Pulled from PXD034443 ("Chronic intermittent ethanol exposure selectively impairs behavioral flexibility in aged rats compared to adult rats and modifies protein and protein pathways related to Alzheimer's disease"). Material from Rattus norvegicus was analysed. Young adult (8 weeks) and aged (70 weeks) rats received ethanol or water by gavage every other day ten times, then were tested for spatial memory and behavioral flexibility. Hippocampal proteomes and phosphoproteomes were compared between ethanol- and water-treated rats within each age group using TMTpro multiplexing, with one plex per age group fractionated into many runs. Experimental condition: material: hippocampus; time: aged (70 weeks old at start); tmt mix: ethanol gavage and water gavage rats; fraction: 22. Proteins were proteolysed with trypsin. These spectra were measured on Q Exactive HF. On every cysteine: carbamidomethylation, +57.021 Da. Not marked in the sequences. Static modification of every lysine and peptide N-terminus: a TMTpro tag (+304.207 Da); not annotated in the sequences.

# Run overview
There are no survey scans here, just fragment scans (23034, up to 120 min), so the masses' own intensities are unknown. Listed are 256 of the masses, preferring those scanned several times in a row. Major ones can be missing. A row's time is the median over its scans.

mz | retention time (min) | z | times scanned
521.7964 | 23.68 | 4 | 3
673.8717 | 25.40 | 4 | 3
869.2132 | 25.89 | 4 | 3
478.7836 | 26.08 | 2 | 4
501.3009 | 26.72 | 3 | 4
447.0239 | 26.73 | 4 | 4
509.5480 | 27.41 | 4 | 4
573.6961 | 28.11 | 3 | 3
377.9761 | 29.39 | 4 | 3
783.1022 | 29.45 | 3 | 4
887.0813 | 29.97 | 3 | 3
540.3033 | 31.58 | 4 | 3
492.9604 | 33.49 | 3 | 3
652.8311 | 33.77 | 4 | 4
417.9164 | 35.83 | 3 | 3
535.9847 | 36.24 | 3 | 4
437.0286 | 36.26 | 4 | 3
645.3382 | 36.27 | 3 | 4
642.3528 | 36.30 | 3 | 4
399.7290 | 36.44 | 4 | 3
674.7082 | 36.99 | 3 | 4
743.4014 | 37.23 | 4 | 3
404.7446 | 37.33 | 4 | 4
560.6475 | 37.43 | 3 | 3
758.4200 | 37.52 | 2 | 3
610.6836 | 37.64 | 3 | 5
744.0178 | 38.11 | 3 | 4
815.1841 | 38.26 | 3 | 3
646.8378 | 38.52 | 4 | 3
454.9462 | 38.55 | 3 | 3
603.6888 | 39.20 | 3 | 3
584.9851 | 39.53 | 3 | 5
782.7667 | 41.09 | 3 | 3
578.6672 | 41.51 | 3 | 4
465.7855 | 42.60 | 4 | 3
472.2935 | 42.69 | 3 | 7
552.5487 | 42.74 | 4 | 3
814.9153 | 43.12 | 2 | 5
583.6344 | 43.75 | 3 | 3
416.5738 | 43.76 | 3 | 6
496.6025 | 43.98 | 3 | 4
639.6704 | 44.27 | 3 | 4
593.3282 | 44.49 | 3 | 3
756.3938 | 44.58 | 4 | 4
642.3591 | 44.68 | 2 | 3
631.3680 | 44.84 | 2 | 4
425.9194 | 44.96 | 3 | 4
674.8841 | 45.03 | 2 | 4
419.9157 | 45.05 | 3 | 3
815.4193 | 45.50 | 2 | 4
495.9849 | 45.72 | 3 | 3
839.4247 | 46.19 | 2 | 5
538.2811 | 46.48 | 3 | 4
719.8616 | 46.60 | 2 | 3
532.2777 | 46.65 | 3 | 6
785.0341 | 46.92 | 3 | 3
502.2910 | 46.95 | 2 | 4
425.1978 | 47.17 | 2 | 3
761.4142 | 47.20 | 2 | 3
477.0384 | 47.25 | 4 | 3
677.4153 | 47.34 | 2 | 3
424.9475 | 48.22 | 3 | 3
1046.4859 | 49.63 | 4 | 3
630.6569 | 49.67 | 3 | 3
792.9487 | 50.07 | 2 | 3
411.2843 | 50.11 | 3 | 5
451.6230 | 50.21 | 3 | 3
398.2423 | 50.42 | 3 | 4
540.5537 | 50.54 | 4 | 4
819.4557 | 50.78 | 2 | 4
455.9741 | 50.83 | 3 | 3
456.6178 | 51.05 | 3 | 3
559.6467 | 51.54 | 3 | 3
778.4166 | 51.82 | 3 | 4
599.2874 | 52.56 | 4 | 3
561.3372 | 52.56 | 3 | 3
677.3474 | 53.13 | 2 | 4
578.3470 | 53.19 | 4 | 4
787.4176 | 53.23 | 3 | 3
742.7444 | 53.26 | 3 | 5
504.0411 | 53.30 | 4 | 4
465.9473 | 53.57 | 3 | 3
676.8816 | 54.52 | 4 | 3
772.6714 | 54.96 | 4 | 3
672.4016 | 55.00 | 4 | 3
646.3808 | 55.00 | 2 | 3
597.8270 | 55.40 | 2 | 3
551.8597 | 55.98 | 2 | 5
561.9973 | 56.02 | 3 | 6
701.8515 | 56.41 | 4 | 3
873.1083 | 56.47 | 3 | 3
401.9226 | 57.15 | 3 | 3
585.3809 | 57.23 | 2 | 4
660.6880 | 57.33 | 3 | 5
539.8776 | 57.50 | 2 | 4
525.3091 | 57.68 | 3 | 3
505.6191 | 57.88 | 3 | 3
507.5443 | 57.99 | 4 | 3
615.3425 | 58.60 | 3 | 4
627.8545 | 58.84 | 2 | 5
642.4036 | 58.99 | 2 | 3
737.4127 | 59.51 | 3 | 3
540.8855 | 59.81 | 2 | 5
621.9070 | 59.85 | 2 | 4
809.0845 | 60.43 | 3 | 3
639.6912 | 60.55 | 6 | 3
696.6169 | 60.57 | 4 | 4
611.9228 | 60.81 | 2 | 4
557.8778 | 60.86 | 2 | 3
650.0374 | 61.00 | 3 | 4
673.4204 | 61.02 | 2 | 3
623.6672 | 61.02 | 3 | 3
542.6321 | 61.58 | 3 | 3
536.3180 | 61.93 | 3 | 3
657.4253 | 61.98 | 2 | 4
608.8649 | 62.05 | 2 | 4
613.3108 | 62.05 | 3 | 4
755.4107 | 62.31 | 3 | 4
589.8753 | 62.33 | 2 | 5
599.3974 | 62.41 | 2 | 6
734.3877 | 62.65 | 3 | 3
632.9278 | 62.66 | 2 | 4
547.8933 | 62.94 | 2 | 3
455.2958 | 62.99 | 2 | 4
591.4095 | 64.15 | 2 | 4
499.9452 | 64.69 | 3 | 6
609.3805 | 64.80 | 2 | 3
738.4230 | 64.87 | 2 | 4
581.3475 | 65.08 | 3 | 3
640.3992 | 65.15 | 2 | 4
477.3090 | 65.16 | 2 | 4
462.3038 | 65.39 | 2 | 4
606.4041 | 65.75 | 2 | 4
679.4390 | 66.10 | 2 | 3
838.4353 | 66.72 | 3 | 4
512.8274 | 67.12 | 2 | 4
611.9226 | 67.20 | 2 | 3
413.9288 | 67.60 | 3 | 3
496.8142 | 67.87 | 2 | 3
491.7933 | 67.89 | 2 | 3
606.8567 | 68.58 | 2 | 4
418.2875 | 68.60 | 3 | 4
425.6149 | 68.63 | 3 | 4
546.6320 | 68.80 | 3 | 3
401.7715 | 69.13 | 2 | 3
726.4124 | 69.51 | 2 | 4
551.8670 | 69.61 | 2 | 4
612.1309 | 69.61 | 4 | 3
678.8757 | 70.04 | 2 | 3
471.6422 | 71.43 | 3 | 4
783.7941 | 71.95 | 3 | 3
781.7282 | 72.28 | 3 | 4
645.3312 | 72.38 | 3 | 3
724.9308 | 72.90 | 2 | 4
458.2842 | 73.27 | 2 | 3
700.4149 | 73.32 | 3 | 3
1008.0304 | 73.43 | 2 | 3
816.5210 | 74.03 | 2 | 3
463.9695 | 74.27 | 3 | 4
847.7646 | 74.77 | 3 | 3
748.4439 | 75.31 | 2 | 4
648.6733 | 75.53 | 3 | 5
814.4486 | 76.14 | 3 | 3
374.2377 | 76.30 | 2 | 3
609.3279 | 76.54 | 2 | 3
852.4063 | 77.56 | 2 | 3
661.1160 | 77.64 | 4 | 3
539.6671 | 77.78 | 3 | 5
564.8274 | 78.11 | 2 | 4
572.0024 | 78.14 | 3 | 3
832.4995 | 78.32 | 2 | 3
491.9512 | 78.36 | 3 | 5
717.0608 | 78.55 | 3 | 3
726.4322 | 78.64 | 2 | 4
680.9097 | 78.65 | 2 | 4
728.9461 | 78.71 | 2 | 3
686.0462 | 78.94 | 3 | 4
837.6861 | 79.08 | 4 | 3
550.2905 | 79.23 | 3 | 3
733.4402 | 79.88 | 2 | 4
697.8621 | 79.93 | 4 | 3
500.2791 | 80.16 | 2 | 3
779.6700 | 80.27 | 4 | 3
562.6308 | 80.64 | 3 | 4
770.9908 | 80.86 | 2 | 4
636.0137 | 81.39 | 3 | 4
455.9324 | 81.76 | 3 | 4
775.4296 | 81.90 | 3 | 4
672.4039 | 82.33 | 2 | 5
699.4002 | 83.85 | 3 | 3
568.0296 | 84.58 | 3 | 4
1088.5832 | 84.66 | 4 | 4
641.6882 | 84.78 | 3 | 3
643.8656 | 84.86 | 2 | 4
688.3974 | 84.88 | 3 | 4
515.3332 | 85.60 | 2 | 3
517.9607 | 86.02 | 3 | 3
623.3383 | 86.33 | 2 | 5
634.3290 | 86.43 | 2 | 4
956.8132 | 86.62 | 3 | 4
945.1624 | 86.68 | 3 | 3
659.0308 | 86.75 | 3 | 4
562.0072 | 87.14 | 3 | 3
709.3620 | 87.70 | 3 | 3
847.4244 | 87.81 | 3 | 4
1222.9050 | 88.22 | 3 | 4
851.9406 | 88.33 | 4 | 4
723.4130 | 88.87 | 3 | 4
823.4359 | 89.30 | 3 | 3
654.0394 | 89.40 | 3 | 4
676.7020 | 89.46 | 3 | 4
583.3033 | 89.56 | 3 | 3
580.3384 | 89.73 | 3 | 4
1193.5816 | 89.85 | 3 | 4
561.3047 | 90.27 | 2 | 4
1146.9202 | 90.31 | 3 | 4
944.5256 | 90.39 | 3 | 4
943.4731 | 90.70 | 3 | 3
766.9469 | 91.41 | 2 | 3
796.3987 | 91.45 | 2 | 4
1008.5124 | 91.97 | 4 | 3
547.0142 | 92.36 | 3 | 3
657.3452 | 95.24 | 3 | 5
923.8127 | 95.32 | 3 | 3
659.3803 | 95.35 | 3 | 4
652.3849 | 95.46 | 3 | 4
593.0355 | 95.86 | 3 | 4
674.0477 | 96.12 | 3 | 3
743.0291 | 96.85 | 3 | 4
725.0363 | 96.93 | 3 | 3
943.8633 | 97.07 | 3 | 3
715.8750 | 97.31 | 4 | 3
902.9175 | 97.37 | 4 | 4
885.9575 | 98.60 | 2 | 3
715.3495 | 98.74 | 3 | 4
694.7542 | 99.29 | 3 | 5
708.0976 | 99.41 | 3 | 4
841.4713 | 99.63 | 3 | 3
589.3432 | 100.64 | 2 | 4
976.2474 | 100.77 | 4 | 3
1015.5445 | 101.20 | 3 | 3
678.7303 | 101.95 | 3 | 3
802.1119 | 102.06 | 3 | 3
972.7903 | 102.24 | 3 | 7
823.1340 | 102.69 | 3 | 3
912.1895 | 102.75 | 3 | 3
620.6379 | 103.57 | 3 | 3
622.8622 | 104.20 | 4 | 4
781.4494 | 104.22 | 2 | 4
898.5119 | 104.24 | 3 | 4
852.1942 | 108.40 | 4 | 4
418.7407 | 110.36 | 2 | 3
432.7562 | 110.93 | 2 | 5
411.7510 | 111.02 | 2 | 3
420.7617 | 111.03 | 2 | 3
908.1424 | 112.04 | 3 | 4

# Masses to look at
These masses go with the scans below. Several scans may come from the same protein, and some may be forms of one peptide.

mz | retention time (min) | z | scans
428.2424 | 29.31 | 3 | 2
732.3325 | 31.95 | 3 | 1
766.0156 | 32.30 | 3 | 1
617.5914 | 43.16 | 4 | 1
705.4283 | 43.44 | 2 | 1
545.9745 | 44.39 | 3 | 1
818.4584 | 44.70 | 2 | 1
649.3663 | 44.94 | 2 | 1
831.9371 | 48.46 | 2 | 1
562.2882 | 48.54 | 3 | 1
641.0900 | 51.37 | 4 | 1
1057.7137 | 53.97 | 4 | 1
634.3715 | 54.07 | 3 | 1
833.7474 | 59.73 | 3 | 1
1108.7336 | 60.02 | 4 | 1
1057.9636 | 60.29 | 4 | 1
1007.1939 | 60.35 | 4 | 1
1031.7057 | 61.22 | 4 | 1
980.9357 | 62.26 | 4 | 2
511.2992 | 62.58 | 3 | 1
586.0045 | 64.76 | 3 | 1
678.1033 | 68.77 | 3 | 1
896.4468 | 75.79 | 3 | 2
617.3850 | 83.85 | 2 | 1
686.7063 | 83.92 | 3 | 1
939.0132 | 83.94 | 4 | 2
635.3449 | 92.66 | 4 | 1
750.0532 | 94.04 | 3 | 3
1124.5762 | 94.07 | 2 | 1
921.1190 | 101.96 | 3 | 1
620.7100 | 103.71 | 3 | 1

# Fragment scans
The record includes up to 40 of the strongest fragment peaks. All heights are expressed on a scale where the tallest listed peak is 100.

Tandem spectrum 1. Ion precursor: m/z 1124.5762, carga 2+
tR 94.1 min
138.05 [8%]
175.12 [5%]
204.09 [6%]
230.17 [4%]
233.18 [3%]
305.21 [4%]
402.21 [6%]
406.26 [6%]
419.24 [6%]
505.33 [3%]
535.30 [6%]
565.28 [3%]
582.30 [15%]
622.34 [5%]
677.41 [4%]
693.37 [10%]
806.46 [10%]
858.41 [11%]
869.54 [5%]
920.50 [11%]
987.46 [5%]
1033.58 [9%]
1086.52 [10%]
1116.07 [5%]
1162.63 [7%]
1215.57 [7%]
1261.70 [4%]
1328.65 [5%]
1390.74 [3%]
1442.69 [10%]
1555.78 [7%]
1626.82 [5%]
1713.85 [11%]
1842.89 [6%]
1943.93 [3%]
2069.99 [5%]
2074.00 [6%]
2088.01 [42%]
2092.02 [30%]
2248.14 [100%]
Peaks accounted for:
ion	m/z
y1	175.12
y3	419.24
y4	582.30
y6	858.41
y7	987.46
y8	1086.52
y9	1215.57
y10	1328.65
y11	1442.69
y12	1555.78
y13	1626.82
y14	1713.85
y15	1842.89
b1	406.26
b2	535.30
b3	622.34
b4	693.37
b5	806.46
b6	920.50
b7	1033.58
b8	1162.63
b9	1261.70
b10	1390.74
y3-NH3	402.21
y4-NH3	565.28
precursor-NH3²⁺	1116.07
precursor	2248.14
intact tag	305.21
Candidate: TESALNIEVEFEYPFR, probability 99%
Source protein: Synaptophysin (Syp, P07825)

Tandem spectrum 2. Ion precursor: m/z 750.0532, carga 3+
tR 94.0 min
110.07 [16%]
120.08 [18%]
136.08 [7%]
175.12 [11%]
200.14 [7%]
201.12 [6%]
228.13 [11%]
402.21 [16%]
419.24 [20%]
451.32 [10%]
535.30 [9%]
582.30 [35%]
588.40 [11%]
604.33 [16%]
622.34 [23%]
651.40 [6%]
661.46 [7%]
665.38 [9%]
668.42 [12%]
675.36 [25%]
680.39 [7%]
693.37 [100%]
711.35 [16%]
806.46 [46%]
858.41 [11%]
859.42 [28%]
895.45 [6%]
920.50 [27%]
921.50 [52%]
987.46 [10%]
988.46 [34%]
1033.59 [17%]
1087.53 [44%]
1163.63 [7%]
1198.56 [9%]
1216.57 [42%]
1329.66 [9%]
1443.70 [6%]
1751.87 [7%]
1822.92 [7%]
The same neutral mass as scan 1, in a different charge state and at about the same time. The peaks in common include scan 1's b5, b6, b7, y1, y3, y4, y6 and y7.
Peaks accounted for:
ion	m/z
y1	175.12
y3	419.24
y4	582.30
y5	711.35
y6	858.41
y7	987.46
b2	535.30
b3	622.34
b4	693.37
b5	806.46
b6	920.50
b7	1033.59
y3-NH3	402.21
b3-H2O	604.33
b4-H2O	675.36
a4	665.38
internal LN-CO	200.14
internal LN	228.13
imm F	120.08
imm Y	136.08
Candidate: TESALNIEVEFEYPFR, probability 99%
Source protein: Synaptophysin (Syp, P07825)

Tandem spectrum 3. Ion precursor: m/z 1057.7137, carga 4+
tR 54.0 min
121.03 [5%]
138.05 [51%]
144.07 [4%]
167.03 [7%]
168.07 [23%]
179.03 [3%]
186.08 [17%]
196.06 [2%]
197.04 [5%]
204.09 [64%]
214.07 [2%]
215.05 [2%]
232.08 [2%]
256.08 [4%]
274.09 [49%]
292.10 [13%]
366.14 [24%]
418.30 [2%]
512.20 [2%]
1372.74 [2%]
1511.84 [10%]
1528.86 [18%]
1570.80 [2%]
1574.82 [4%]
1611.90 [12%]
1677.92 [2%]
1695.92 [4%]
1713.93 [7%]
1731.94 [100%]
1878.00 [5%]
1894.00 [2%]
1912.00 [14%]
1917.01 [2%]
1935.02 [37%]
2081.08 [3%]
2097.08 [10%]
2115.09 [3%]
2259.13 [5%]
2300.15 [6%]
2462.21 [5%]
Peaks accounted for: none
Candidate: unassigned

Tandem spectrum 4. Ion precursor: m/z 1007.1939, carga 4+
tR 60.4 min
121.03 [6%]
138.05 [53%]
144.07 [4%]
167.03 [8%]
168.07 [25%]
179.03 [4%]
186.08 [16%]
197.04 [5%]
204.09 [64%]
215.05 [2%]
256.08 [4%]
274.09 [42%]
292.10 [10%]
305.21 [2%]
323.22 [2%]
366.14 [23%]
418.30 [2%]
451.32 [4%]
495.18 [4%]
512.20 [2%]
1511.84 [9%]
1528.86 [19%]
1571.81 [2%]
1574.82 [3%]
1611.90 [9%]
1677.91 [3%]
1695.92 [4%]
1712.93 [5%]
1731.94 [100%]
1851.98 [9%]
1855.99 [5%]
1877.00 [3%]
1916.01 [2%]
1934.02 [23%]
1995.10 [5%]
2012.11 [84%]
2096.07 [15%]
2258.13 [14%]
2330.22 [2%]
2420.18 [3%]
Peaks accounted for:
ion	m/z
y1	451.32
b1	418.30
HexNAc fragment oxonium	138.05
HexNAc fragment oxonium	144.07
HexNAc-2H2O oxonium	168.07
HexNAc-H2O oxonium	186.08
HexNAc oxonium	204.09
HexHexNAc oxonium	366.14
HexHexNAcFuc oxonium	512.20
Y0	1528.86
Y1	1731.94
intact tag	305.21
Candidate: LSVECANK carrying about 2497 Da of N-glycan of unsettled composition, probability 90%
Source protein: Synaptophysin (Syp, P07825)

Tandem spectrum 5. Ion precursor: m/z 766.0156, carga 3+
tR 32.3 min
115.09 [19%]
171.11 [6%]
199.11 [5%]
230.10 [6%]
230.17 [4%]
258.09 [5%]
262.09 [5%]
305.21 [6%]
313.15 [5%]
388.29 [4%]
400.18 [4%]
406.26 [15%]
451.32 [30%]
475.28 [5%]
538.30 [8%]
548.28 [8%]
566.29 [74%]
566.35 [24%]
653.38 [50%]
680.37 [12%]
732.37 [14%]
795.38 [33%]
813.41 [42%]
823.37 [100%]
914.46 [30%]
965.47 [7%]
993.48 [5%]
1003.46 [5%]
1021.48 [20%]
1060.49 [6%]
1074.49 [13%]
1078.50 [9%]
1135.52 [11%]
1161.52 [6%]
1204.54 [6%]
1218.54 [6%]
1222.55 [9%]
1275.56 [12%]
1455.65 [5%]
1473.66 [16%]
Peaks accounted for:
ion	m/z
y1	451.32
y2	566.35
y3	653.38
y4	813.41
y5	914.46
y6	1074.49
y7	1161.52
y8	1218.54
y9	1275.56
y11	1473.66
b1	406.26
b2	566.29
b4	823.37
b6	1021.48
b7	1078.50
b8	1135.52
b9	1222.55
y11-H2O	1455.65
b2-H2O	548.28
b6-H2O	1003.46
b7-H2O	1060.49
b9-H2O	1204.54
a2	538.30
a4	795.38
a6	993.48
internal PT-CO	171.11
internal PT	199.11
internal CP-CO	230.10
internal CP	258.09
internal CT	262.09
internal PTGG	313.15
internal PTGGS	400.18
intact tag	305.21
Candidate: TCPCPTGGSCTCSDK, probability 99%
Source protein: Metallothionein-3 (Mt3, P37361)

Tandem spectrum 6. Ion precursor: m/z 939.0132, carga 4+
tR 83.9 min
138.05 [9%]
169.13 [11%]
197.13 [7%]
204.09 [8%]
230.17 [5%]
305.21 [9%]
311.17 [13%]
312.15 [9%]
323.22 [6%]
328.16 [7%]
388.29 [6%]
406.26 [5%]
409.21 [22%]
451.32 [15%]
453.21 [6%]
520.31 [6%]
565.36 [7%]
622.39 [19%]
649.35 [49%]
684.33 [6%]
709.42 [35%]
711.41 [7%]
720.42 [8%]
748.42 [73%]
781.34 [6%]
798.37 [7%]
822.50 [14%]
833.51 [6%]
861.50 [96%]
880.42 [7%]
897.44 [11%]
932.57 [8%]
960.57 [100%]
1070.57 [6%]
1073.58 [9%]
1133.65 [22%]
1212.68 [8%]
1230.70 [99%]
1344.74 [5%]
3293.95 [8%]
Peaks accounted for:
ion	m/z
y1	451.32
y2	565.36
y3	622.39
y4	709.42
y5	822.50
y8	1133.65
y9	1230.70
y10	1344.74
b1	406.26
b2	520.31
b3	649.35
b4	748.42
b5	861.50
b6	960.57
y9-H2O	1212.68
a4	720.42
a5	833.51
a6	932.57
internal VP-CO	169.13
internal VP	197.13
internal PVN	311.17
internal PVD	312.15
internal VNN	328.16
internal PPVD	409.21
intact tag	305.21
Candidate: TNEVLVPTNGTVNNVVQEPVNPPVDISGNK, probability 90%
Source protein: Proline-rich coiled-coil 2C (Prrc2c, A0ABK0LXS5)

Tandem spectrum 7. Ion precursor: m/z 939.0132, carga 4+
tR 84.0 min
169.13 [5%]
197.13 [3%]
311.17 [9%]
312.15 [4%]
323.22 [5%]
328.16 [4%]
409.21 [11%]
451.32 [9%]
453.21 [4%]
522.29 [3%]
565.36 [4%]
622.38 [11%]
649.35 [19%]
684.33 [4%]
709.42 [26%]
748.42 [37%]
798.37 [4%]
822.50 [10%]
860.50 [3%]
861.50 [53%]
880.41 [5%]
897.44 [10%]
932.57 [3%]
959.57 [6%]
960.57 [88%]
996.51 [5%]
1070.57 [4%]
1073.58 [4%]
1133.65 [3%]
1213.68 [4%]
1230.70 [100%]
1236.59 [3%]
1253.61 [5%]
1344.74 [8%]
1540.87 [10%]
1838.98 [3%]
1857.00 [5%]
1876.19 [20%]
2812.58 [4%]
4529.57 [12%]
Same precursor as scan 6 and at about the same time. Recurring here: that scan's y1, y2, y3, y4, y5, y8, y9 and y10.
Peaks accounted for:
ion	m/z
y1	451.32
y2	565.36
y3	622.38
y4	709.42
y5	822.50
y8	1133.65
y9	1230.70
y10	1344.74
y12	1540.87
b3	649.35
b4	748.42
b5	861.50
b6	960.57
b15	1857.00
y9-NH3	1213.68
b15-H2O	1838.98
a6	932.57
internal VP-CO	169.13
internal VP	197.13
internal PVN	311.17
internal VNN	328.16
internal PPVD	409.21
internal PPVDI	522.29
Candidate: TNEVLVPTNGTVNNVVQEPVNPPVDISGNK, probability 90%
Source protein: Proline-rich coiled-coil 2C (Prrc2c, A0ABK0LXS5)

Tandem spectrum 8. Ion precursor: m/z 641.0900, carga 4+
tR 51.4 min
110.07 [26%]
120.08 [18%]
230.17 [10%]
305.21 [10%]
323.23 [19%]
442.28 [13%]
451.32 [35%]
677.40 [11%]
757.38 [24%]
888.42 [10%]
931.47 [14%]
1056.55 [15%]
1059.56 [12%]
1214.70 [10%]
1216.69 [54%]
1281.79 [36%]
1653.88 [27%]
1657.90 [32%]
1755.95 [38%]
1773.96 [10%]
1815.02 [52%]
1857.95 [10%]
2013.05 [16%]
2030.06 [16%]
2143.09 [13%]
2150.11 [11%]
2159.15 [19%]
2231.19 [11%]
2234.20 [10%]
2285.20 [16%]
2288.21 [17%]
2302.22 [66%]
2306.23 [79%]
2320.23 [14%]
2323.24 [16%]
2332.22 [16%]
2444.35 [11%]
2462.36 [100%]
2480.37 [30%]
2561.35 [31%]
Peaks accounted for:
ion	m/z
y1	451.32
y12	1657.90
b3-H3PO4	677.40
b3-H2O	757.38
b13-H3PO4	1755.95
b15-H3PO4	2013.05
precursor	2561.35
imm F	120.08
intact tag	305.21
Candidate: RFS[Phospho]EGVLRPPSQDQEK, probability 45%; alternatively RFSEGVLRPPS[Phospho]QDQEK, probability 25%
Source protein: Tankyrase 1 binding protein 1 (Tnks1bp1, D3ZF26), if the peptide is right

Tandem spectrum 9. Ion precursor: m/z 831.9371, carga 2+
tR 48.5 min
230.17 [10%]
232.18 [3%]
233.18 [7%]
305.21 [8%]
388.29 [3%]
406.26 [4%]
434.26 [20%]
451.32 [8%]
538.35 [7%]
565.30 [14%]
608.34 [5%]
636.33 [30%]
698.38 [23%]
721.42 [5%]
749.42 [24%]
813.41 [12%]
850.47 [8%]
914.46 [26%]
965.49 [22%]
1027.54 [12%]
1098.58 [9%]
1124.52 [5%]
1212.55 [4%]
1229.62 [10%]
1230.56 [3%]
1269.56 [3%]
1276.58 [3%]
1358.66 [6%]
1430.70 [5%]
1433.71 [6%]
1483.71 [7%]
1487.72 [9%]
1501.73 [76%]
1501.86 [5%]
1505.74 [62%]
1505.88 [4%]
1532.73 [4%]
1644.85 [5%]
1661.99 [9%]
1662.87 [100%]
Peaks accounted for:
ion	m/z
y1	451.32
y2	538.35
y3	698.38
y4	813.41
y5	914.46
y6	1027.54
y7	1098.58
y8	1229.62
b1	434.26
b2	565.30
b3	636.33
b4	749.42
b5	850.47
b6	965.49
b8	1212.55
a1	406.26
a3	608.34
a4	721.42
precursor	1662.87
intact tag	305.21
Candidate: EMAITDCSK, probability 99%
Source protein: Tetratricopeptide repeat protein 1 (Ttc1, F7ER79)

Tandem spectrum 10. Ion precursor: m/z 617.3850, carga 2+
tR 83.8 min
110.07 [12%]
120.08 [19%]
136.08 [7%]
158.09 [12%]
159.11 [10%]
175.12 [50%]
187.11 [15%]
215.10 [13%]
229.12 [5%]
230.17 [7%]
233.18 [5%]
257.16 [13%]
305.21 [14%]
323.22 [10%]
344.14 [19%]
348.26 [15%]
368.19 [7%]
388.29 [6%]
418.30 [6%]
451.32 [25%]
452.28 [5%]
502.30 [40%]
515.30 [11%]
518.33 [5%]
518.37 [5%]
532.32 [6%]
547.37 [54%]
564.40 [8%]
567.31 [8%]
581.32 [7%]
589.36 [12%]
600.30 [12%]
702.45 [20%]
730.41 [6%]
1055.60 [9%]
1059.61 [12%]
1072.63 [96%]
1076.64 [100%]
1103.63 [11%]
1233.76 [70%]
Peaks accounted for:
ion	m/z
y1	175.12
y4	532.32
b3	589.36
b4	702.45
y1-NH3	158.09
y4-NH3	515.30
precursor	1233.76
imm F	120.08
intact tag	305.21
Candidate: NLGLPFLR, probability 60%
Source protein: 2-(3-amino-3-carboxypropyl)histidine synthase subunit 1 (Dph1, A0A0G2K269), if the peptide is right

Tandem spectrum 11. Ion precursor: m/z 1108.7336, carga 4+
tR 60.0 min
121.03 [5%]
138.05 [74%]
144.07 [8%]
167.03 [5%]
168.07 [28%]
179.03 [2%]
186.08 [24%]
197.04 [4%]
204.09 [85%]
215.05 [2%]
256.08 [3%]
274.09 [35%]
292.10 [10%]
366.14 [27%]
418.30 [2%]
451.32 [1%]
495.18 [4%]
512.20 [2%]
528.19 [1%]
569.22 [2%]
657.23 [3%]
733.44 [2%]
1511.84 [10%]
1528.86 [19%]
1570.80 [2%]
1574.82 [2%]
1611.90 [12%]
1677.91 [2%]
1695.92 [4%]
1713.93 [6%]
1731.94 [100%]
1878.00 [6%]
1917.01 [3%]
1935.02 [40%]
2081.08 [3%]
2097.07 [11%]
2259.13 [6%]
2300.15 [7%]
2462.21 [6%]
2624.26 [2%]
Peaks accounted for:
ion	m/z
y1	451.32
b1	418.30
b4	733.44
HexNAc fragment oxonium	138.05
HexNAc fragment oxonium	144.07
HexNAc-2H2O oxonium	168.07
HexNAc-H2O oxonium	186.08
HexNAc oxonium	204.09
NeuAc-H2O oxonium	274.09
NeuAc oxonium	292.10
HexHexNAc oxonium	366.14
HexHexNAcFuc oxonium	512.20
Hex2HexNAc oxonium	528.19
HexHexNAcNeuAc oxonium	657.23
Y0	1528.86
Y1	1731.94
Y1+Fuc	1878.00
Y2	1935.02
Y2+Fuc	2081.08
Y3	2097.07
Y4	2259.13
Candidate: LSVECANK plus an N-glycan near 2903 Da; its composition is open, probability 90%
Source protein: Synaptophysin (Syp, P07825)

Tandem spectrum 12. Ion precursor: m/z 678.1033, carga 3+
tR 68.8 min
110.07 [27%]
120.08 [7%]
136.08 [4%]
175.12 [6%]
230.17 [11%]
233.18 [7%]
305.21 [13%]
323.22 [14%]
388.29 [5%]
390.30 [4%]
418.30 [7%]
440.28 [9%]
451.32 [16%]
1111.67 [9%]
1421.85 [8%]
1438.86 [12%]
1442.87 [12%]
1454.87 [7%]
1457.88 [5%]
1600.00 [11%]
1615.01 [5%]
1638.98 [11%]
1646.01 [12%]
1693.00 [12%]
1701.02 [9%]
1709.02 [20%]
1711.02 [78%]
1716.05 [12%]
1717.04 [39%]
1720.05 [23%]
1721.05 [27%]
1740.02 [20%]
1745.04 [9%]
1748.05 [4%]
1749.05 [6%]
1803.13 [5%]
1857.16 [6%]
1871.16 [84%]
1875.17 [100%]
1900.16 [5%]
Peaks accounted for:
ion	m/z
y1	451.32
y7	1111.67
y9	1615.01
b1	418.30
a1	390.30
intact tag	305.21
Candidate: IAKPVSLLEK, carrying a sodium ion in place of a proton (+21.982 Da) at an undetermined site, probability 35%
Source protein: Myc box-dependent-interacting protein 1 (Bin1, O08839), if the peptide is right

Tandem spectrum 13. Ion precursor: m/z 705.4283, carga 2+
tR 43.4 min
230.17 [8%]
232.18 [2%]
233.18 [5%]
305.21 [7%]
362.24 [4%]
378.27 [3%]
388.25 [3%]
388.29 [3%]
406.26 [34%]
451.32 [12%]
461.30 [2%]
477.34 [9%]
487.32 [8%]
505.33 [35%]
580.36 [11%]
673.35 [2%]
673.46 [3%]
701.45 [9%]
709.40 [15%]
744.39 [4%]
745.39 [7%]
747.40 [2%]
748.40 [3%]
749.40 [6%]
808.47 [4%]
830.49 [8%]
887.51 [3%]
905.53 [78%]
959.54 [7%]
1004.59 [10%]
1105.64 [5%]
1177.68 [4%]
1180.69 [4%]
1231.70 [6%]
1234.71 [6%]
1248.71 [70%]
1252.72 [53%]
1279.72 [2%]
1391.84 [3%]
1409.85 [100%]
Peaks accounted for:
ion	m/z
y1	451.32
y2	580.36
y3	709.40
y4	808.47
y5	905.53
y6	1004.59
b1	406.26
b2	505.33
b4	701.45
b5	830.49
b6	959.54
y5-H2O	887.51
b2-H2O	487.32
a1	378.27
a2	477.34
a4	673.46
precursor	1409.85
intact tag	305.21
Candidate: TVPVEEK, probability 99%
Source protein: NADH:ubiquinone oxidoreductase subunit V3 (Ndufv3, G3V644)

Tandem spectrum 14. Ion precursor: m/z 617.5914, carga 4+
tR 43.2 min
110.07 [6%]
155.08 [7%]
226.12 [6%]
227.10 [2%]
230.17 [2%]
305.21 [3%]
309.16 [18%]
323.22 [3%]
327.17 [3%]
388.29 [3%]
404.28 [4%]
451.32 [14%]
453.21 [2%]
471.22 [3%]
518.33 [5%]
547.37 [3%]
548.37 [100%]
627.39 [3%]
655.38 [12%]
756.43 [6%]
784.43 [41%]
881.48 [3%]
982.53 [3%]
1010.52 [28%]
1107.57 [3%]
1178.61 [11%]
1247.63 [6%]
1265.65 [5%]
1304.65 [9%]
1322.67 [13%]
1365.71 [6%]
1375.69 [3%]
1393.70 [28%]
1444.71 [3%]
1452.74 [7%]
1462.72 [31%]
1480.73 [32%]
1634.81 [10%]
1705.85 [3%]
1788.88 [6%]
Peaks accounted for:
ion	m/z
y1	451.32
y2	548.37
b1	404.28
b2	518.33
b3	655.38
b4	784.43
b5	881.48
b6	1010.52
b7	1107.57
b8	1178.61
b9	1265.65
b10	1322.67
b11	1393.70
b12	1480.73
b14	1634.81
b15	1705.85
b9-H2O	1247.63
b10-H2O	1304.65
b11-H2O	1375.69
b12-H2O	1462.72
b16-H2O	1788.88
a3	627.39
a4	756.43
a6	982.53
a11	1365.71
a12	1452.74
internal PG	155.08
internal PGA	226.12
internal EP	227.10
internal PGAT	327.17
internal PASGAS	471.22
imm H	110.07
intact tag	305.21
Candidate: VNHEPEPASGASPGATIPK, probability 99%
Source protein: Myc box-dependent-interacting protein 1 (Bin1, O08839)

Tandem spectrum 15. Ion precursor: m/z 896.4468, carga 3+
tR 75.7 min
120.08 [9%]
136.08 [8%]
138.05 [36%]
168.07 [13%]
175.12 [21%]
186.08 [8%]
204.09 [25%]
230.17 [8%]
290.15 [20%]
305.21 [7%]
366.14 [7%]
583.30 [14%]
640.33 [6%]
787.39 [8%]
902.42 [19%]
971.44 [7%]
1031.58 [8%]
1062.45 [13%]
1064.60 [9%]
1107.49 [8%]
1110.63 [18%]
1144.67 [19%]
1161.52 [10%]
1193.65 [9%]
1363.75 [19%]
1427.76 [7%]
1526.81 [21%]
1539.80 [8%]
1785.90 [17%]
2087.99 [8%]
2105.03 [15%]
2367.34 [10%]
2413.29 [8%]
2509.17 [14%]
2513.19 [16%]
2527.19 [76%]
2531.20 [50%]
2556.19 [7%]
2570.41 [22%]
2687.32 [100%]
Peaks accounted for:
ion	m/z
y1	175.12
y2	290.15
y6	1064.60
y7	1193.65
y9	1363.75
y10	1526.81
y12	1785.90
y15	2105.03
b2	583.30
b3	640.33
b4	787.39
b5	902.42
b6	1062.45
b7	1161.52
b16	2513.19
y15-NH3	2087.99
precursor	2687.32
imm F	120.08
imm Y	136.08
intact tag	305.21
Candidate: YDGFDCVYGLELNKDDR, probability 99%
Source protein: Spindlin-1 (Spin1, Q4V8J7)

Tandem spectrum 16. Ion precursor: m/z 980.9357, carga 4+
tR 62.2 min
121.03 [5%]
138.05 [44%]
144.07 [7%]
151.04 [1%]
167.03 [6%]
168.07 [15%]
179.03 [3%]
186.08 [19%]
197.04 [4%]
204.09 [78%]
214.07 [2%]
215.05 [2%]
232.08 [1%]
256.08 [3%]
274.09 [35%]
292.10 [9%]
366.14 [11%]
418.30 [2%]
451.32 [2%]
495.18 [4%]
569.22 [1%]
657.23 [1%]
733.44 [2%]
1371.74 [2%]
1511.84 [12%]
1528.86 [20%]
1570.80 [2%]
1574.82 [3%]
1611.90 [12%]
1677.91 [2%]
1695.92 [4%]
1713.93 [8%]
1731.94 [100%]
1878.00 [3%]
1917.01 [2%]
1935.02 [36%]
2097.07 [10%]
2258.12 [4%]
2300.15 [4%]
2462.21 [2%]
Peaks accounted for:
ion	m/z
y1	451.32
b1	418.30
b4	733.44
HexNAc fragment oxonium	138.05
HexNAc fragment oxonium	144.07
HexNAc-2H2O oxonium	168.07
HexNAc-H2O oxonium	186.08
HexNAc oxonium	204.09
NeuAc-H2O oxonium	274.09
NeuAc oxonium	292.10
HexHexNAc oxonium	366.14
HexHexNAcNeuAc oxonium	657.23
Y0	1528.86
Y1	1731.94
Y1+Fuc	1878.00
Y2	1935.02
Y3	2097.07
Candidate: LSVECAN[Glycan:HexNAc5Hex4Fuc1NeuAc2]K, probability 90%
Source protein: Synaptophysin (Syp, P07825)

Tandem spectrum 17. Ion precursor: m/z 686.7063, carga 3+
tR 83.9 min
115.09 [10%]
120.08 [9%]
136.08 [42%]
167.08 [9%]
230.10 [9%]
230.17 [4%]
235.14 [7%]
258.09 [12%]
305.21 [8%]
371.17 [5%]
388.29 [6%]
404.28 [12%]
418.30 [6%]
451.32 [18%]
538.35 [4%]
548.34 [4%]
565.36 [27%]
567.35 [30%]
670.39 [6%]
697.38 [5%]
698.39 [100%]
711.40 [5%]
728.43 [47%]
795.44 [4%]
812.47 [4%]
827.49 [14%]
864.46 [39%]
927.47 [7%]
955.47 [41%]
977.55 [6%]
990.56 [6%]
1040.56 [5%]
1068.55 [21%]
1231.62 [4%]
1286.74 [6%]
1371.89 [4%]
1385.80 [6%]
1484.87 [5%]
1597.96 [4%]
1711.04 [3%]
Peaks accounted for:
ion	m/z
y1	451.32
y2	565.36
y3	728.43
y4	827.49
y5	990.56
b1	404.28
b2	567.35
b3	698.39
b4	795.44
b5	955.47
b6	1068.55
b7	1231.62
y2-NH3	548.34
y3-NH3	711.40
a3	670.39
a5	927.47
a6	1040.56
internal PC-CO	230.10
internal PC	258.09
internal PCL	371.17
imm Y	136.08
intact tag	305.21
Candidate: VYMPCLYVYNK, probability 99%
Source protein: Developmentally-regulated GTP-binding protein 2 (Drg2, A6HF46)

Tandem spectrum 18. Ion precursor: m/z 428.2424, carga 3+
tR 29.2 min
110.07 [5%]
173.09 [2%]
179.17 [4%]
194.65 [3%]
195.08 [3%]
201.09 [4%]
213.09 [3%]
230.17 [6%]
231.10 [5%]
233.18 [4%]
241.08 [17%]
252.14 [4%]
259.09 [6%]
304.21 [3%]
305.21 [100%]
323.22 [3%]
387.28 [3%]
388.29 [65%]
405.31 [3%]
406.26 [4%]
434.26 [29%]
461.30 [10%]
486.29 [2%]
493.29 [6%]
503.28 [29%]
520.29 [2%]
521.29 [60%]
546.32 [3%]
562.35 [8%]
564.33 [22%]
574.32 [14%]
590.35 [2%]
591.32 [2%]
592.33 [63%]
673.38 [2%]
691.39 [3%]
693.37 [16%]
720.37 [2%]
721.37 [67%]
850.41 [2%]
Peaks accounted for: none
Candidate: no reliable match

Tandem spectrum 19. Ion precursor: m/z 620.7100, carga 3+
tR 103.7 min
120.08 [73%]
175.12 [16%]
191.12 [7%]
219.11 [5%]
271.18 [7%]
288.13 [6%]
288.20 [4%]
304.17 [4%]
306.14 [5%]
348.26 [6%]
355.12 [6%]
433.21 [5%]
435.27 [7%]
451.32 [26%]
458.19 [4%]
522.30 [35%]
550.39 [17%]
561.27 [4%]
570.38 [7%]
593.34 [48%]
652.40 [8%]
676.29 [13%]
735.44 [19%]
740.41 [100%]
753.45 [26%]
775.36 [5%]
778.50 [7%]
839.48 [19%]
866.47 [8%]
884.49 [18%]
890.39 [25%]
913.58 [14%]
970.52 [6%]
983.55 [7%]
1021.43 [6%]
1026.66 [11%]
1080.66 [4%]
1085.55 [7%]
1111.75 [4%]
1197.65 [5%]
Peaks accounted for:
ion	m/z
y1	451.32
y2	550.39
y4	778.50
b3	652.40
b4	753.45
b5	884.49
b6	983.55
b8	1197.65
b4-H2O	735.44
b5-H2O	866.47
imm F	120.08
Candidate: SFLTMVVDIVK, probability 99%
Source protein: a variant or close relative of Pyridoxal kinase (Pdxk, O35331)

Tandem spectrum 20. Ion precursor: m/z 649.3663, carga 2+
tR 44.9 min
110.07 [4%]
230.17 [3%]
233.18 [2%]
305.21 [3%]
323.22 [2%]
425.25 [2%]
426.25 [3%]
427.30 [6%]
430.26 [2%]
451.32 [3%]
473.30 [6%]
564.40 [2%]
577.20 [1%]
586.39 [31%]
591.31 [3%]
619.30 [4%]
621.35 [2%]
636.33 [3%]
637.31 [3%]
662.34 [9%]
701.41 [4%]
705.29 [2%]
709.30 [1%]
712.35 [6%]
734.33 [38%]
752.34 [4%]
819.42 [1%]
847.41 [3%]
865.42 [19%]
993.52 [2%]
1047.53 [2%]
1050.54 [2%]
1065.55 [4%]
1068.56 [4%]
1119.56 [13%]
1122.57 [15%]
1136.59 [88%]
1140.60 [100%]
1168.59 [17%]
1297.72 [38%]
Peaks accounted for: none
Candidate: no confident match

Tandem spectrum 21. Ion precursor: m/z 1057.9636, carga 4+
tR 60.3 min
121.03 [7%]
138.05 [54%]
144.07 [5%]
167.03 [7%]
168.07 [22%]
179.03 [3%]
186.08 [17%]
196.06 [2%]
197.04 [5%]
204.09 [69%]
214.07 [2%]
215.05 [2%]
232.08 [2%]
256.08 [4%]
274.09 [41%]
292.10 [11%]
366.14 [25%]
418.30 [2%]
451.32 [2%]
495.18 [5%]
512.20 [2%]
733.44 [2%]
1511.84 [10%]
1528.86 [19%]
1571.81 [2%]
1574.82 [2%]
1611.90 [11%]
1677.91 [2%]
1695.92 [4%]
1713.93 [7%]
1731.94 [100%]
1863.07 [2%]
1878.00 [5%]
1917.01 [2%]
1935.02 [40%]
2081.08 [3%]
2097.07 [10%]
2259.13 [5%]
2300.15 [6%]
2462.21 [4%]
Peaks accounted for:
ion	m/z
y1	451.32
b1	418.30
b4	733.44
HexNAc fragment oxonium	138.05
HexNAc fragment oxonium	144.07
HexNAc-2H2O oxonium	168.07
HexNAc-H2O oxonium	186.08
HexNAc oxonium	204.09
NeuAc-H2O oxonium	274.09
NeuAc oxonium	292.10
HexHexNAc oxonium	366.14
HexHexNAcFuc oxonium	512.20
Y0	1528.86
Y1	1731.94
Y1+Fuc	1878.00
Y2	1935.02
Y2+Fuc	2081.08
Y3	2097.07
Y4	2259.13
Candidate: LSVECANK, glycosylated (about 2700 Da of glycan, composition uncertain), probability 90%
Source protein: Synaptophysin (Syp, P07825)

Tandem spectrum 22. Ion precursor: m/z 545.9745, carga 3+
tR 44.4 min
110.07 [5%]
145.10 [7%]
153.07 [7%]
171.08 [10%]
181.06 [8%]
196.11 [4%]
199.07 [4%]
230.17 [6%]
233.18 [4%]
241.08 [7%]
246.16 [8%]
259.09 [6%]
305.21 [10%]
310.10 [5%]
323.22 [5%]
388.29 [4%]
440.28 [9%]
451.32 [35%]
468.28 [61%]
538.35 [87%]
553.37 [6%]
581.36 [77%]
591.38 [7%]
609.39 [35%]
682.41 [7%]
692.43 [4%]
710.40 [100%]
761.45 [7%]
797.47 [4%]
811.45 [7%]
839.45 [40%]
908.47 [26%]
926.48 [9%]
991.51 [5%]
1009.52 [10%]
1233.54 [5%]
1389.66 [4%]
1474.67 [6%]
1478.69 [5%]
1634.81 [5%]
Peaks accounted for:
ion	m/z
y1	451.32
y2	538.35
y3	609.39
y5	797.47
b1	468.28
b2	581.36
b3	710.40
b4	839.45
b5	926.48
y3-H2O	591.38
y4-H2O	692.43
b5-H2O	908.47
b6-H2O	1009.52
a1	440.28
a2	553.37
a3	682.41
a4	811.45
internal EE-H2O	241.08
internal EE	259.09
intact tag	305.21
Candidate: YIEESTASK, probability 99%
Source protein: Mitochondrial proton/calcium exchanger protein (Letm1, Q5XIN6)

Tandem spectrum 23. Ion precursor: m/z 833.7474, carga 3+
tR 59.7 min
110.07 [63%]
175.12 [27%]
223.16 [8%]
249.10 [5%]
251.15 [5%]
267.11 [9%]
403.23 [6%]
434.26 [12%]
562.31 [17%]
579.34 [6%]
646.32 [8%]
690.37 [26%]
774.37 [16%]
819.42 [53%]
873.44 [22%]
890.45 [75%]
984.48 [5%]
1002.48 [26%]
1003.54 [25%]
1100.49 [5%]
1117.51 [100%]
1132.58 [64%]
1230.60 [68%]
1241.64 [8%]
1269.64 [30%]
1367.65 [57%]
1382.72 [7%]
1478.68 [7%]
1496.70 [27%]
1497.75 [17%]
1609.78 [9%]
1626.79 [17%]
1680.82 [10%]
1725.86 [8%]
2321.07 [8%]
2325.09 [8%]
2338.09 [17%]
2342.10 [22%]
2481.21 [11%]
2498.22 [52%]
Peaks accounted for:
ion	m/z
y1	175.12
y3	403.23
y5	646.32
y6	774.37
y7	873.44
y8	1002.48
y9	1117.51
y10	1230.60
y11	1367.65
y12	1496.70
y13	1609.78
y14	1680.82
b1	434.26
b2	562.31
b3	690.37
b4	819.42
b5	890.45
b6	1003.54
b7	1132.58
b8	1269.64
b9	1382.72
b10	1497.75
b11	1626.79
b12	1725.86
b14²⁺	984.48
y9-NH3	1100.49
y12-H2O	1478.68
a8	1241.64
internal HI-CO	223.16
internal EH-H2O	249.10
internal HI	251.15
internal EH	267.11
imm H	110.07
Candidate: EQQEAIEHIDEVQNEIDR, probability 99%
Source protein: Protein SET (Set, Q63945) (or a close relative)

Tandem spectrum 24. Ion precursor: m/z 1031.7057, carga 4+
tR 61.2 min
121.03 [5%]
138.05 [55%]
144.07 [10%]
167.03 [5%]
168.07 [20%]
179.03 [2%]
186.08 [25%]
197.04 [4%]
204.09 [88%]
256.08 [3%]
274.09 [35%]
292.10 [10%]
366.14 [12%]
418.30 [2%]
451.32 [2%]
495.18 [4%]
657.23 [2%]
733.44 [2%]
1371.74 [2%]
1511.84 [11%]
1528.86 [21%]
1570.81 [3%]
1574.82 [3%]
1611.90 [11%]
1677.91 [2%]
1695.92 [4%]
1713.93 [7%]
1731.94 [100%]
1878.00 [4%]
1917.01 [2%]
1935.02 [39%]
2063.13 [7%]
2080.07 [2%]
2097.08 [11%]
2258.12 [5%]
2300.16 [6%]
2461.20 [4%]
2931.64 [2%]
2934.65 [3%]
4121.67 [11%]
Peaks accounted for:
ion	m/z
y1	451.32
b1	418.30
b4	733.44
HexNAc fragment oxonium	138.05
HexNAc fragment oxonium	144.07
HexNAc-2H2O oxonium	168.07
HexNAc-H2O oxonium	186.08
HexNAc oxonium	204.09
NeuAc-H2O oxonium	274.09
NeuAc oxonium	292.10
HexHexNAc oxonium	366.14
HexHexNAcNeuAc oxonium	657.23
Y0	1528.86
Y1	1731.94
Y1+Fuc	1878.00
Y2	1935.02
Y3	2097.08
Candidate: LSVECAN[Glycan:HexNAc6Hex4Fuc1NeuAc2]K, probability 90%
Source protein: Synaptophysin (Syp, P07825)

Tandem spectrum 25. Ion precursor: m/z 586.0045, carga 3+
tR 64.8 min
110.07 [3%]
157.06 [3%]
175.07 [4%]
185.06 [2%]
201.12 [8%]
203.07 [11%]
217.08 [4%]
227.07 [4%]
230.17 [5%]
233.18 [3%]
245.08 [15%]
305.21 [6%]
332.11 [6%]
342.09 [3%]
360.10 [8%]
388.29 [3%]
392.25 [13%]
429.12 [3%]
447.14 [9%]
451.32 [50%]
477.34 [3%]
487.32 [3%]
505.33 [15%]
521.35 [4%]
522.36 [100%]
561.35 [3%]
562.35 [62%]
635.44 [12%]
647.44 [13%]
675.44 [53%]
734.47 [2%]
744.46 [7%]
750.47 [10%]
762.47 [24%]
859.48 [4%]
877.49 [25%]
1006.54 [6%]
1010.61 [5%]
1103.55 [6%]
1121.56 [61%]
Peaks accounted for:
ion	m/z
y1	451.32
y2	522.36
y3	635.44
y4	750.47
b1	392.25
b2	505.33
b3	562.35
b4	675.44
b5	762.47
b6	877.49
b7	1006.54
b8	1121.56
b2-H2O	487.32
b5-H2O	744.46
b6-H2O	859.48
b8-H2O	1103.55
a2	477.34
a4	647.44
a5	734.47
internal SD-CO	175.07
internal SD-H2O	185.06
internal LS	201.12
internal SD	203.07
internal DE-CO	217.08
internal DE-H2O	227.07
internal DE	245.08
internal SDE	332.11
internal DED-H2O	342.09
internal DED	360.10
internal SDED	447.14
intact tag	305.21
Candidate: SLGLSDEDIAK, probability 99%
Source protein: Leucine--tRNA ligase, cytoplasmic (Lars1, Q5PPJ6)

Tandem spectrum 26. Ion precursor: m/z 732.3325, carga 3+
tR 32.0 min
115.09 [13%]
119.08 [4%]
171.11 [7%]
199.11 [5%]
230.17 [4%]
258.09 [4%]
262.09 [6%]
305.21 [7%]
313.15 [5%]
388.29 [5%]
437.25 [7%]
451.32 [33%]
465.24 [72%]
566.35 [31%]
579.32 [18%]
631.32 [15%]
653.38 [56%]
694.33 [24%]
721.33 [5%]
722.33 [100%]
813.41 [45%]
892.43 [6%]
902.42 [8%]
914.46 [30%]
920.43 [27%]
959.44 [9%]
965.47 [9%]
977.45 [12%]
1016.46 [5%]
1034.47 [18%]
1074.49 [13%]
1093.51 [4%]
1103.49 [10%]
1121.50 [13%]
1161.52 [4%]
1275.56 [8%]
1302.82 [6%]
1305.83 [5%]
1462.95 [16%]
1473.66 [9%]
Compared with scan 5, this peptide measures about 101.05 Da lighter. Recurring here: scan 5's y2, y3, y4, y5, y6, y7, y9 and y11. Moved by the same mass: scan 5's b2 to 465.24 (b1 here), b4 to 722.33 (b3 here), b6 to 920.43 (b5 here), b7 to 977.45 (b6 here), b8 to 1034.47 (b7 here).
Peaks accounted for:
ion	m/z
y1	451.32
y2	566.35
y3	653.38
y4	813.41
y5	914.46
y6	1074.49
y7	1161.52
y9	1275.56
y11	1473.66
b1	465.24
b3	722.33
b5	920.43
b6	977.45
b7	1034.47
b8	1121.50
b5-H2O	902.42
b6-H2O	959.44
b7-H2O	1016.46
b8-H2O	1103.49
a1	437.25
a3	694.33
a5	892.43
a8	1093.51
internal PT-CO	171.11
internal PT	199.11
internal PC	258.09
internal CT	262.09
internal PTGG	313.15
intact tag	305.21
Candidate: CPCPTGGSCTCSDK, probability 99%
Source protein: Metallothionein-3 (Mt3, P37361)

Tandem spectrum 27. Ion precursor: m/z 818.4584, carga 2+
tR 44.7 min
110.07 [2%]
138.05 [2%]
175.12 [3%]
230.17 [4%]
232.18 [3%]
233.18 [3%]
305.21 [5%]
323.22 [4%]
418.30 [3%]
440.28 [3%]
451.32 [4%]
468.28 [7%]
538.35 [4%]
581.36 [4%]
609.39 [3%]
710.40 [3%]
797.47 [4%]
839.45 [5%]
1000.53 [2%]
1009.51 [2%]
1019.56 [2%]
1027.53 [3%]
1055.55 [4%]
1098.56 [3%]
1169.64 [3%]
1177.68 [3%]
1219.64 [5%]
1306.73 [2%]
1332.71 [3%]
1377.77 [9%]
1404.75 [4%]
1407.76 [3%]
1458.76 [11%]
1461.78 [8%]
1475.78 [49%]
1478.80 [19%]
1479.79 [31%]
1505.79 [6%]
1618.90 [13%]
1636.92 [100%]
Same neutral mass as scan 22, at another charge and at about the same time. Recurring here: scan 22's b1, b2, b3, b4, y1, y2, y3 and y5.
Peaks accounted for:
ion	m/z
y1	451.32
y2	538.35
y3	609.39
y5	797.47
y7	1055.55
b1	468.28
b2	581.36
b3	710.40
b4	839.45
b6	1027.53
b7	1098.56
b6-H2O	1009.51
a1	440.28
intact tag	305.21
Candidate: YIEESTASK, probability 90%
Source protein: Mitochondrial proton/calcium exchanger protein (Letm1, Q5XIN6)

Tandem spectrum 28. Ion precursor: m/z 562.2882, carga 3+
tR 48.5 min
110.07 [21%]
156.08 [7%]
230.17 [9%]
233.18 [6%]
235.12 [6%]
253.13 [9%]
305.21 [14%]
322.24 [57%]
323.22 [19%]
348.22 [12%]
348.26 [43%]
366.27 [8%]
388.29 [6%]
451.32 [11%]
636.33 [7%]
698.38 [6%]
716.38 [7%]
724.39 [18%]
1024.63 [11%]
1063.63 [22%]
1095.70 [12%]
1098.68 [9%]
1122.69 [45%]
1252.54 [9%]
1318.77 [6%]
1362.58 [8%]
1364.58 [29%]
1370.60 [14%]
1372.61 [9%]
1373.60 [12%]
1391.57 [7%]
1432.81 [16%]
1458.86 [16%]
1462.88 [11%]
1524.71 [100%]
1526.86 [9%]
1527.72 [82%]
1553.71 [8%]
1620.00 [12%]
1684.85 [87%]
Peaks accounted for: none
Candidate: none found

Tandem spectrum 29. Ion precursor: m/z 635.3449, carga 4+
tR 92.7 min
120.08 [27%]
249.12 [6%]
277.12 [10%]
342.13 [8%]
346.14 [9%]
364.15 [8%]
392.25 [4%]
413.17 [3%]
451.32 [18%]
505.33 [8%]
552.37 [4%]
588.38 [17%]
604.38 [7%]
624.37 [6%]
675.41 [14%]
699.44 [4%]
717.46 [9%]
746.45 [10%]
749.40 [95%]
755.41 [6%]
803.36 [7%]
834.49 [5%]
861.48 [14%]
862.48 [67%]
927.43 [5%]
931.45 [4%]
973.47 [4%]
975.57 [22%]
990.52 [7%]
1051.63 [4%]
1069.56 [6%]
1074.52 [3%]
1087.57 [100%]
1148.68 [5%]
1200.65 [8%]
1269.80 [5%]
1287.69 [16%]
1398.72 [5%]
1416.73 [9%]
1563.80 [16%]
Peaks accounted for:
ion	m/z
y1	451.32
y2	588.38
y3	675.41
y4	746.45
y5	861.48
y6	990.52
y7	1087.57
y8	1200.65
y9	1287.69
y10	1416.73
y11	1563.80
b1	392.25
b2	505.33
b4	749.40
b5	862.48
b6	975.57
y7-H2O	1069.56
y10-H2O	1398.72
a5	834.49
internal FE-CO	249.12
internal FE	277.12
internal PED	342.13
internal FES-H2O	346.14
internal FES	364.15
internal PEDA	413.17
imm F	120.08
Candidate: SLEDLIFESLPEDASHK, probability 99%
Source protein: Arginyl-tRNA--protein transferase 1 (Ate1, A0A8I6AL43)

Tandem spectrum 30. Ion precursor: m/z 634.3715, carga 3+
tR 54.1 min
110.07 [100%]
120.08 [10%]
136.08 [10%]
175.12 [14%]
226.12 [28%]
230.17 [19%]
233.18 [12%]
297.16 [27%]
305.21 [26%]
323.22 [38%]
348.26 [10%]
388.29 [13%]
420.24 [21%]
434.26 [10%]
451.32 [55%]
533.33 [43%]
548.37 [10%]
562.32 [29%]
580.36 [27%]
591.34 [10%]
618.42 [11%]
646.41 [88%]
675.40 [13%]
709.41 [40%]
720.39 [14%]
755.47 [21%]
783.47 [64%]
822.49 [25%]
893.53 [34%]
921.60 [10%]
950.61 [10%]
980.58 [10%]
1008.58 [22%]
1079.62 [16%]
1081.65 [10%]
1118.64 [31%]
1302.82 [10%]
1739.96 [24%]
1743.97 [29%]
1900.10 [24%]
Peaks accounted for:
ion	m/z
y1	451.32
y2	580.36
y3	709.41
y4	822.49
y5	893.53
y7	1118.64
b1	420.24
b2	533.33
b3	646.41
b4	783.47
b6	1008.58
b7	1079.62
a3	618.42
a4	755.47
a6	980.58
internal PQ	226.12
internal PQA	297.16
imm H	110.07
intact tag	305.21
Candidate: DLIHPQAIEEK, probability 99%
Source protein: Arginyl-tRNA--protein transferase 1 (Ate1, A0A8I6AL43)

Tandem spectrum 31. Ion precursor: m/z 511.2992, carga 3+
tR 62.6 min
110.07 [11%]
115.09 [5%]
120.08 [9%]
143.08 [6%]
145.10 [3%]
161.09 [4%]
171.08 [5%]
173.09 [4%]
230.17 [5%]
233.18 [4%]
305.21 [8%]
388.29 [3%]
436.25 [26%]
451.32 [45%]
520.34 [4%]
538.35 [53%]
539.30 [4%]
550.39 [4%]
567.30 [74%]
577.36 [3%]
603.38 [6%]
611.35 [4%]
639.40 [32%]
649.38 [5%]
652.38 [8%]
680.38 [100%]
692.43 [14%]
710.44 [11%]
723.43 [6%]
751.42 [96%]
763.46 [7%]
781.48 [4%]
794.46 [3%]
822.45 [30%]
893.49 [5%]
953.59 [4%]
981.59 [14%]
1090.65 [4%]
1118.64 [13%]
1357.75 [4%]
Peaks accounted for:
ion	m/z
y1	451.32
y2	538.35
y3	639.40
y4	710.44
y5	781.48
b1	436.25
b2	567.30
b3	680.38
b4	751.42
b5	822.45
b6	893.49
y2-H2O	520.34
y4-H2O	692.43
y5-H2O	763.46
a2	539.30
a3	652.38
a4	723.43
a5	794.46
internal AA-CO	115.09
internal AA	143.08
internal AT-CO	145.10
internal AT	173.09
intact tag	305.21
Candidate: MMLAAATSK, probability 99%
Source protein: Solute carrier family 25 member 36 (Slc25a36, D4ACN9)

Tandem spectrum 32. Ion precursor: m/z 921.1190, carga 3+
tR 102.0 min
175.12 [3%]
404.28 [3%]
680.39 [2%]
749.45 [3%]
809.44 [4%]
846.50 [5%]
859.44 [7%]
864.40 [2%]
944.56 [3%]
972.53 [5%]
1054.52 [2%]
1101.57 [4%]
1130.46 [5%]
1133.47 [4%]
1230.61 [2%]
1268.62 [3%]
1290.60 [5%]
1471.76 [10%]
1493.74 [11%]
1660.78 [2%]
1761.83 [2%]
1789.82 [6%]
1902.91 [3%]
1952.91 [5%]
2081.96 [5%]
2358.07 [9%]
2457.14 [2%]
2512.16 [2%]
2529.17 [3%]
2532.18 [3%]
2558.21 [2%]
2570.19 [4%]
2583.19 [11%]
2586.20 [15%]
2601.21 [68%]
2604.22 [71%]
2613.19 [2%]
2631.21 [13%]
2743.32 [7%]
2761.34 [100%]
Peaks accounted for:
ion	m/z
y1	175.12
y7	859.44
y8	972.53
y9	1101.57
y10	1230.61
y12	1471.76
y16	1952.91
y17	2081.96
y19	2358.07
b1	404.28
b3	680.39
b4	809.44
b6	1054.52
b8	1290.60
b11	1660.78
b12	1789.82
b13	1902.91
b19-NH3	2570.19
a12	1761.83
precursor	2761.34
Candidate: VFEEMNVDLQEELPSLWNSR + a sodium ion in place of a proton (+21.982 Da) (site open), probability 90%
Source protein: Myc box-dependent-interacting protein 1 (Bin1, O08839)

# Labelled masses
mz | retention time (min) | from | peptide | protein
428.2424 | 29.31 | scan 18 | unlabelled | -
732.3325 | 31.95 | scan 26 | CPCPTGGSCTCSDK | Mt3
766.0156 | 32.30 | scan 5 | TCPCPTGGSCTCSDK | Mt3
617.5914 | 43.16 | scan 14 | VNHEPEPASGASPGATIPK | Bin1
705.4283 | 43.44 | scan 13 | TVPVEEK | Ndufv3
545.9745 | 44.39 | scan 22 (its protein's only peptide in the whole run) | YIEESTASK | Letm1 (rests on one peptide)
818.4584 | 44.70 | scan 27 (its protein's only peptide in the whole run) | YIEESTASK | Letm1 (rests on one peptide)
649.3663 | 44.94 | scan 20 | unlabelled | -
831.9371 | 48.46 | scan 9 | EMAITDCSK | Ttc1
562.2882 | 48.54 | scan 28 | unlabelled | -
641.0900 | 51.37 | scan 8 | RFS[Phospho]EGVLRPPSQDQEK (only a guess) | Tnks1bp1, if the peptide is right
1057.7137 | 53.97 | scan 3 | unlabelled | -
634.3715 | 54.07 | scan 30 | DLIHPQAIEEK | Ate1
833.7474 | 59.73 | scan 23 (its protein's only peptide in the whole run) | EQQEAIEHIDEVQNEIDR | Set (or a close relative) (rests on one peptide)
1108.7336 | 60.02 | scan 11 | LSVECANK, glycosylated (about 2903 Da of glycan, composition uncertain) | Syp
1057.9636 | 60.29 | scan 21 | LSVECANK with an N-glycan of about 2700 Da, composition not settled | Syp
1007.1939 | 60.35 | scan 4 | LSVECANK carrying about 2497 Da of N-glycan of unsettled composition | Syp
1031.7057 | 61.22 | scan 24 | LSVECAN[Glycan:HexNAc6Hex4Fuc1NeuAc2]K | Syp
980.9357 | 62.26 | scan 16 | LSVECAN[Glycan:HexNAc5Hex4Fuc1NeuAc2]K | Syp
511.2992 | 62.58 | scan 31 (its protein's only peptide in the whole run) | MMLAAATSK | Slc25a36 (rests on one peptide)
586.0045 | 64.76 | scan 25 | SLGLSDEDIAK | Lars1
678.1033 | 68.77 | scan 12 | IAKPVSLLEK with a sodium ion in place of a proton (+21.982 Da); the site is not settled (only a guess) | Bin1, if the peptide is right
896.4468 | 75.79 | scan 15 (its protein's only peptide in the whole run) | YDGFDCVYGLELNKDDR | Spin1 (rests on one peptide)
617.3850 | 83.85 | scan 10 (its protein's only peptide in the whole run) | NLGLPFLR (uncertain) | Dph1, if the peptide is right (rests on one peptide)
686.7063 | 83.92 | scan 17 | VYMPCLYVYNK | Drg2
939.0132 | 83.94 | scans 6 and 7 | TNEVLVPTNGTVNNVVQEPVNPPVDISGNK | Prrc2c
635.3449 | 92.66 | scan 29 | SLEDLIFESLPEDASHK | Ate1
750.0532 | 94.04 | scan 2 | TESALNIEVEFEYPFR | Syp
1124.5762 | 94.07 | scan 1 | TESALNIEVEFEYPFR | Syp
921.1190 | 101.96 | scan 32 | VFEEMNVDLQEELPSLWNSR + a sodium ion in place of a proton (+21.982 Da) (site open) | Bin1
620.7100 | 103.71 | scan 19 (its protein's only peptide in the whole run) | SFLTMVVDIVK | a variant or close relative of Pdxk (rests on one peptide)

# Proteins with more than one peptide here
- Scans 1, 2, 4, 11, 16, 21 and 24: 2 peptides of Synaptophysin (Syp, P07825). These scans cover residues 47-70 of its 307 residues.
- Scans 5 and 26: 2 peptides of Metallothionein-3 (Mt3, P37361). These scans cover residues 5-19 of its 66 residues.
- Scans 14 and 32: 2 peptides of Myc box-dependent-interacting protein 1 (Bin1, O08839). These scans cover residues 215-234 and 313-331 of its 588 residues. Scan 12 may belong here too.
- Scans 29 and 30: 2 peptides of Arginyl-tRNA--protein transferase 1 (Ate1, A0A8I6AL43). These scans cover residues 169-179 and 255-271 of its 563 residues.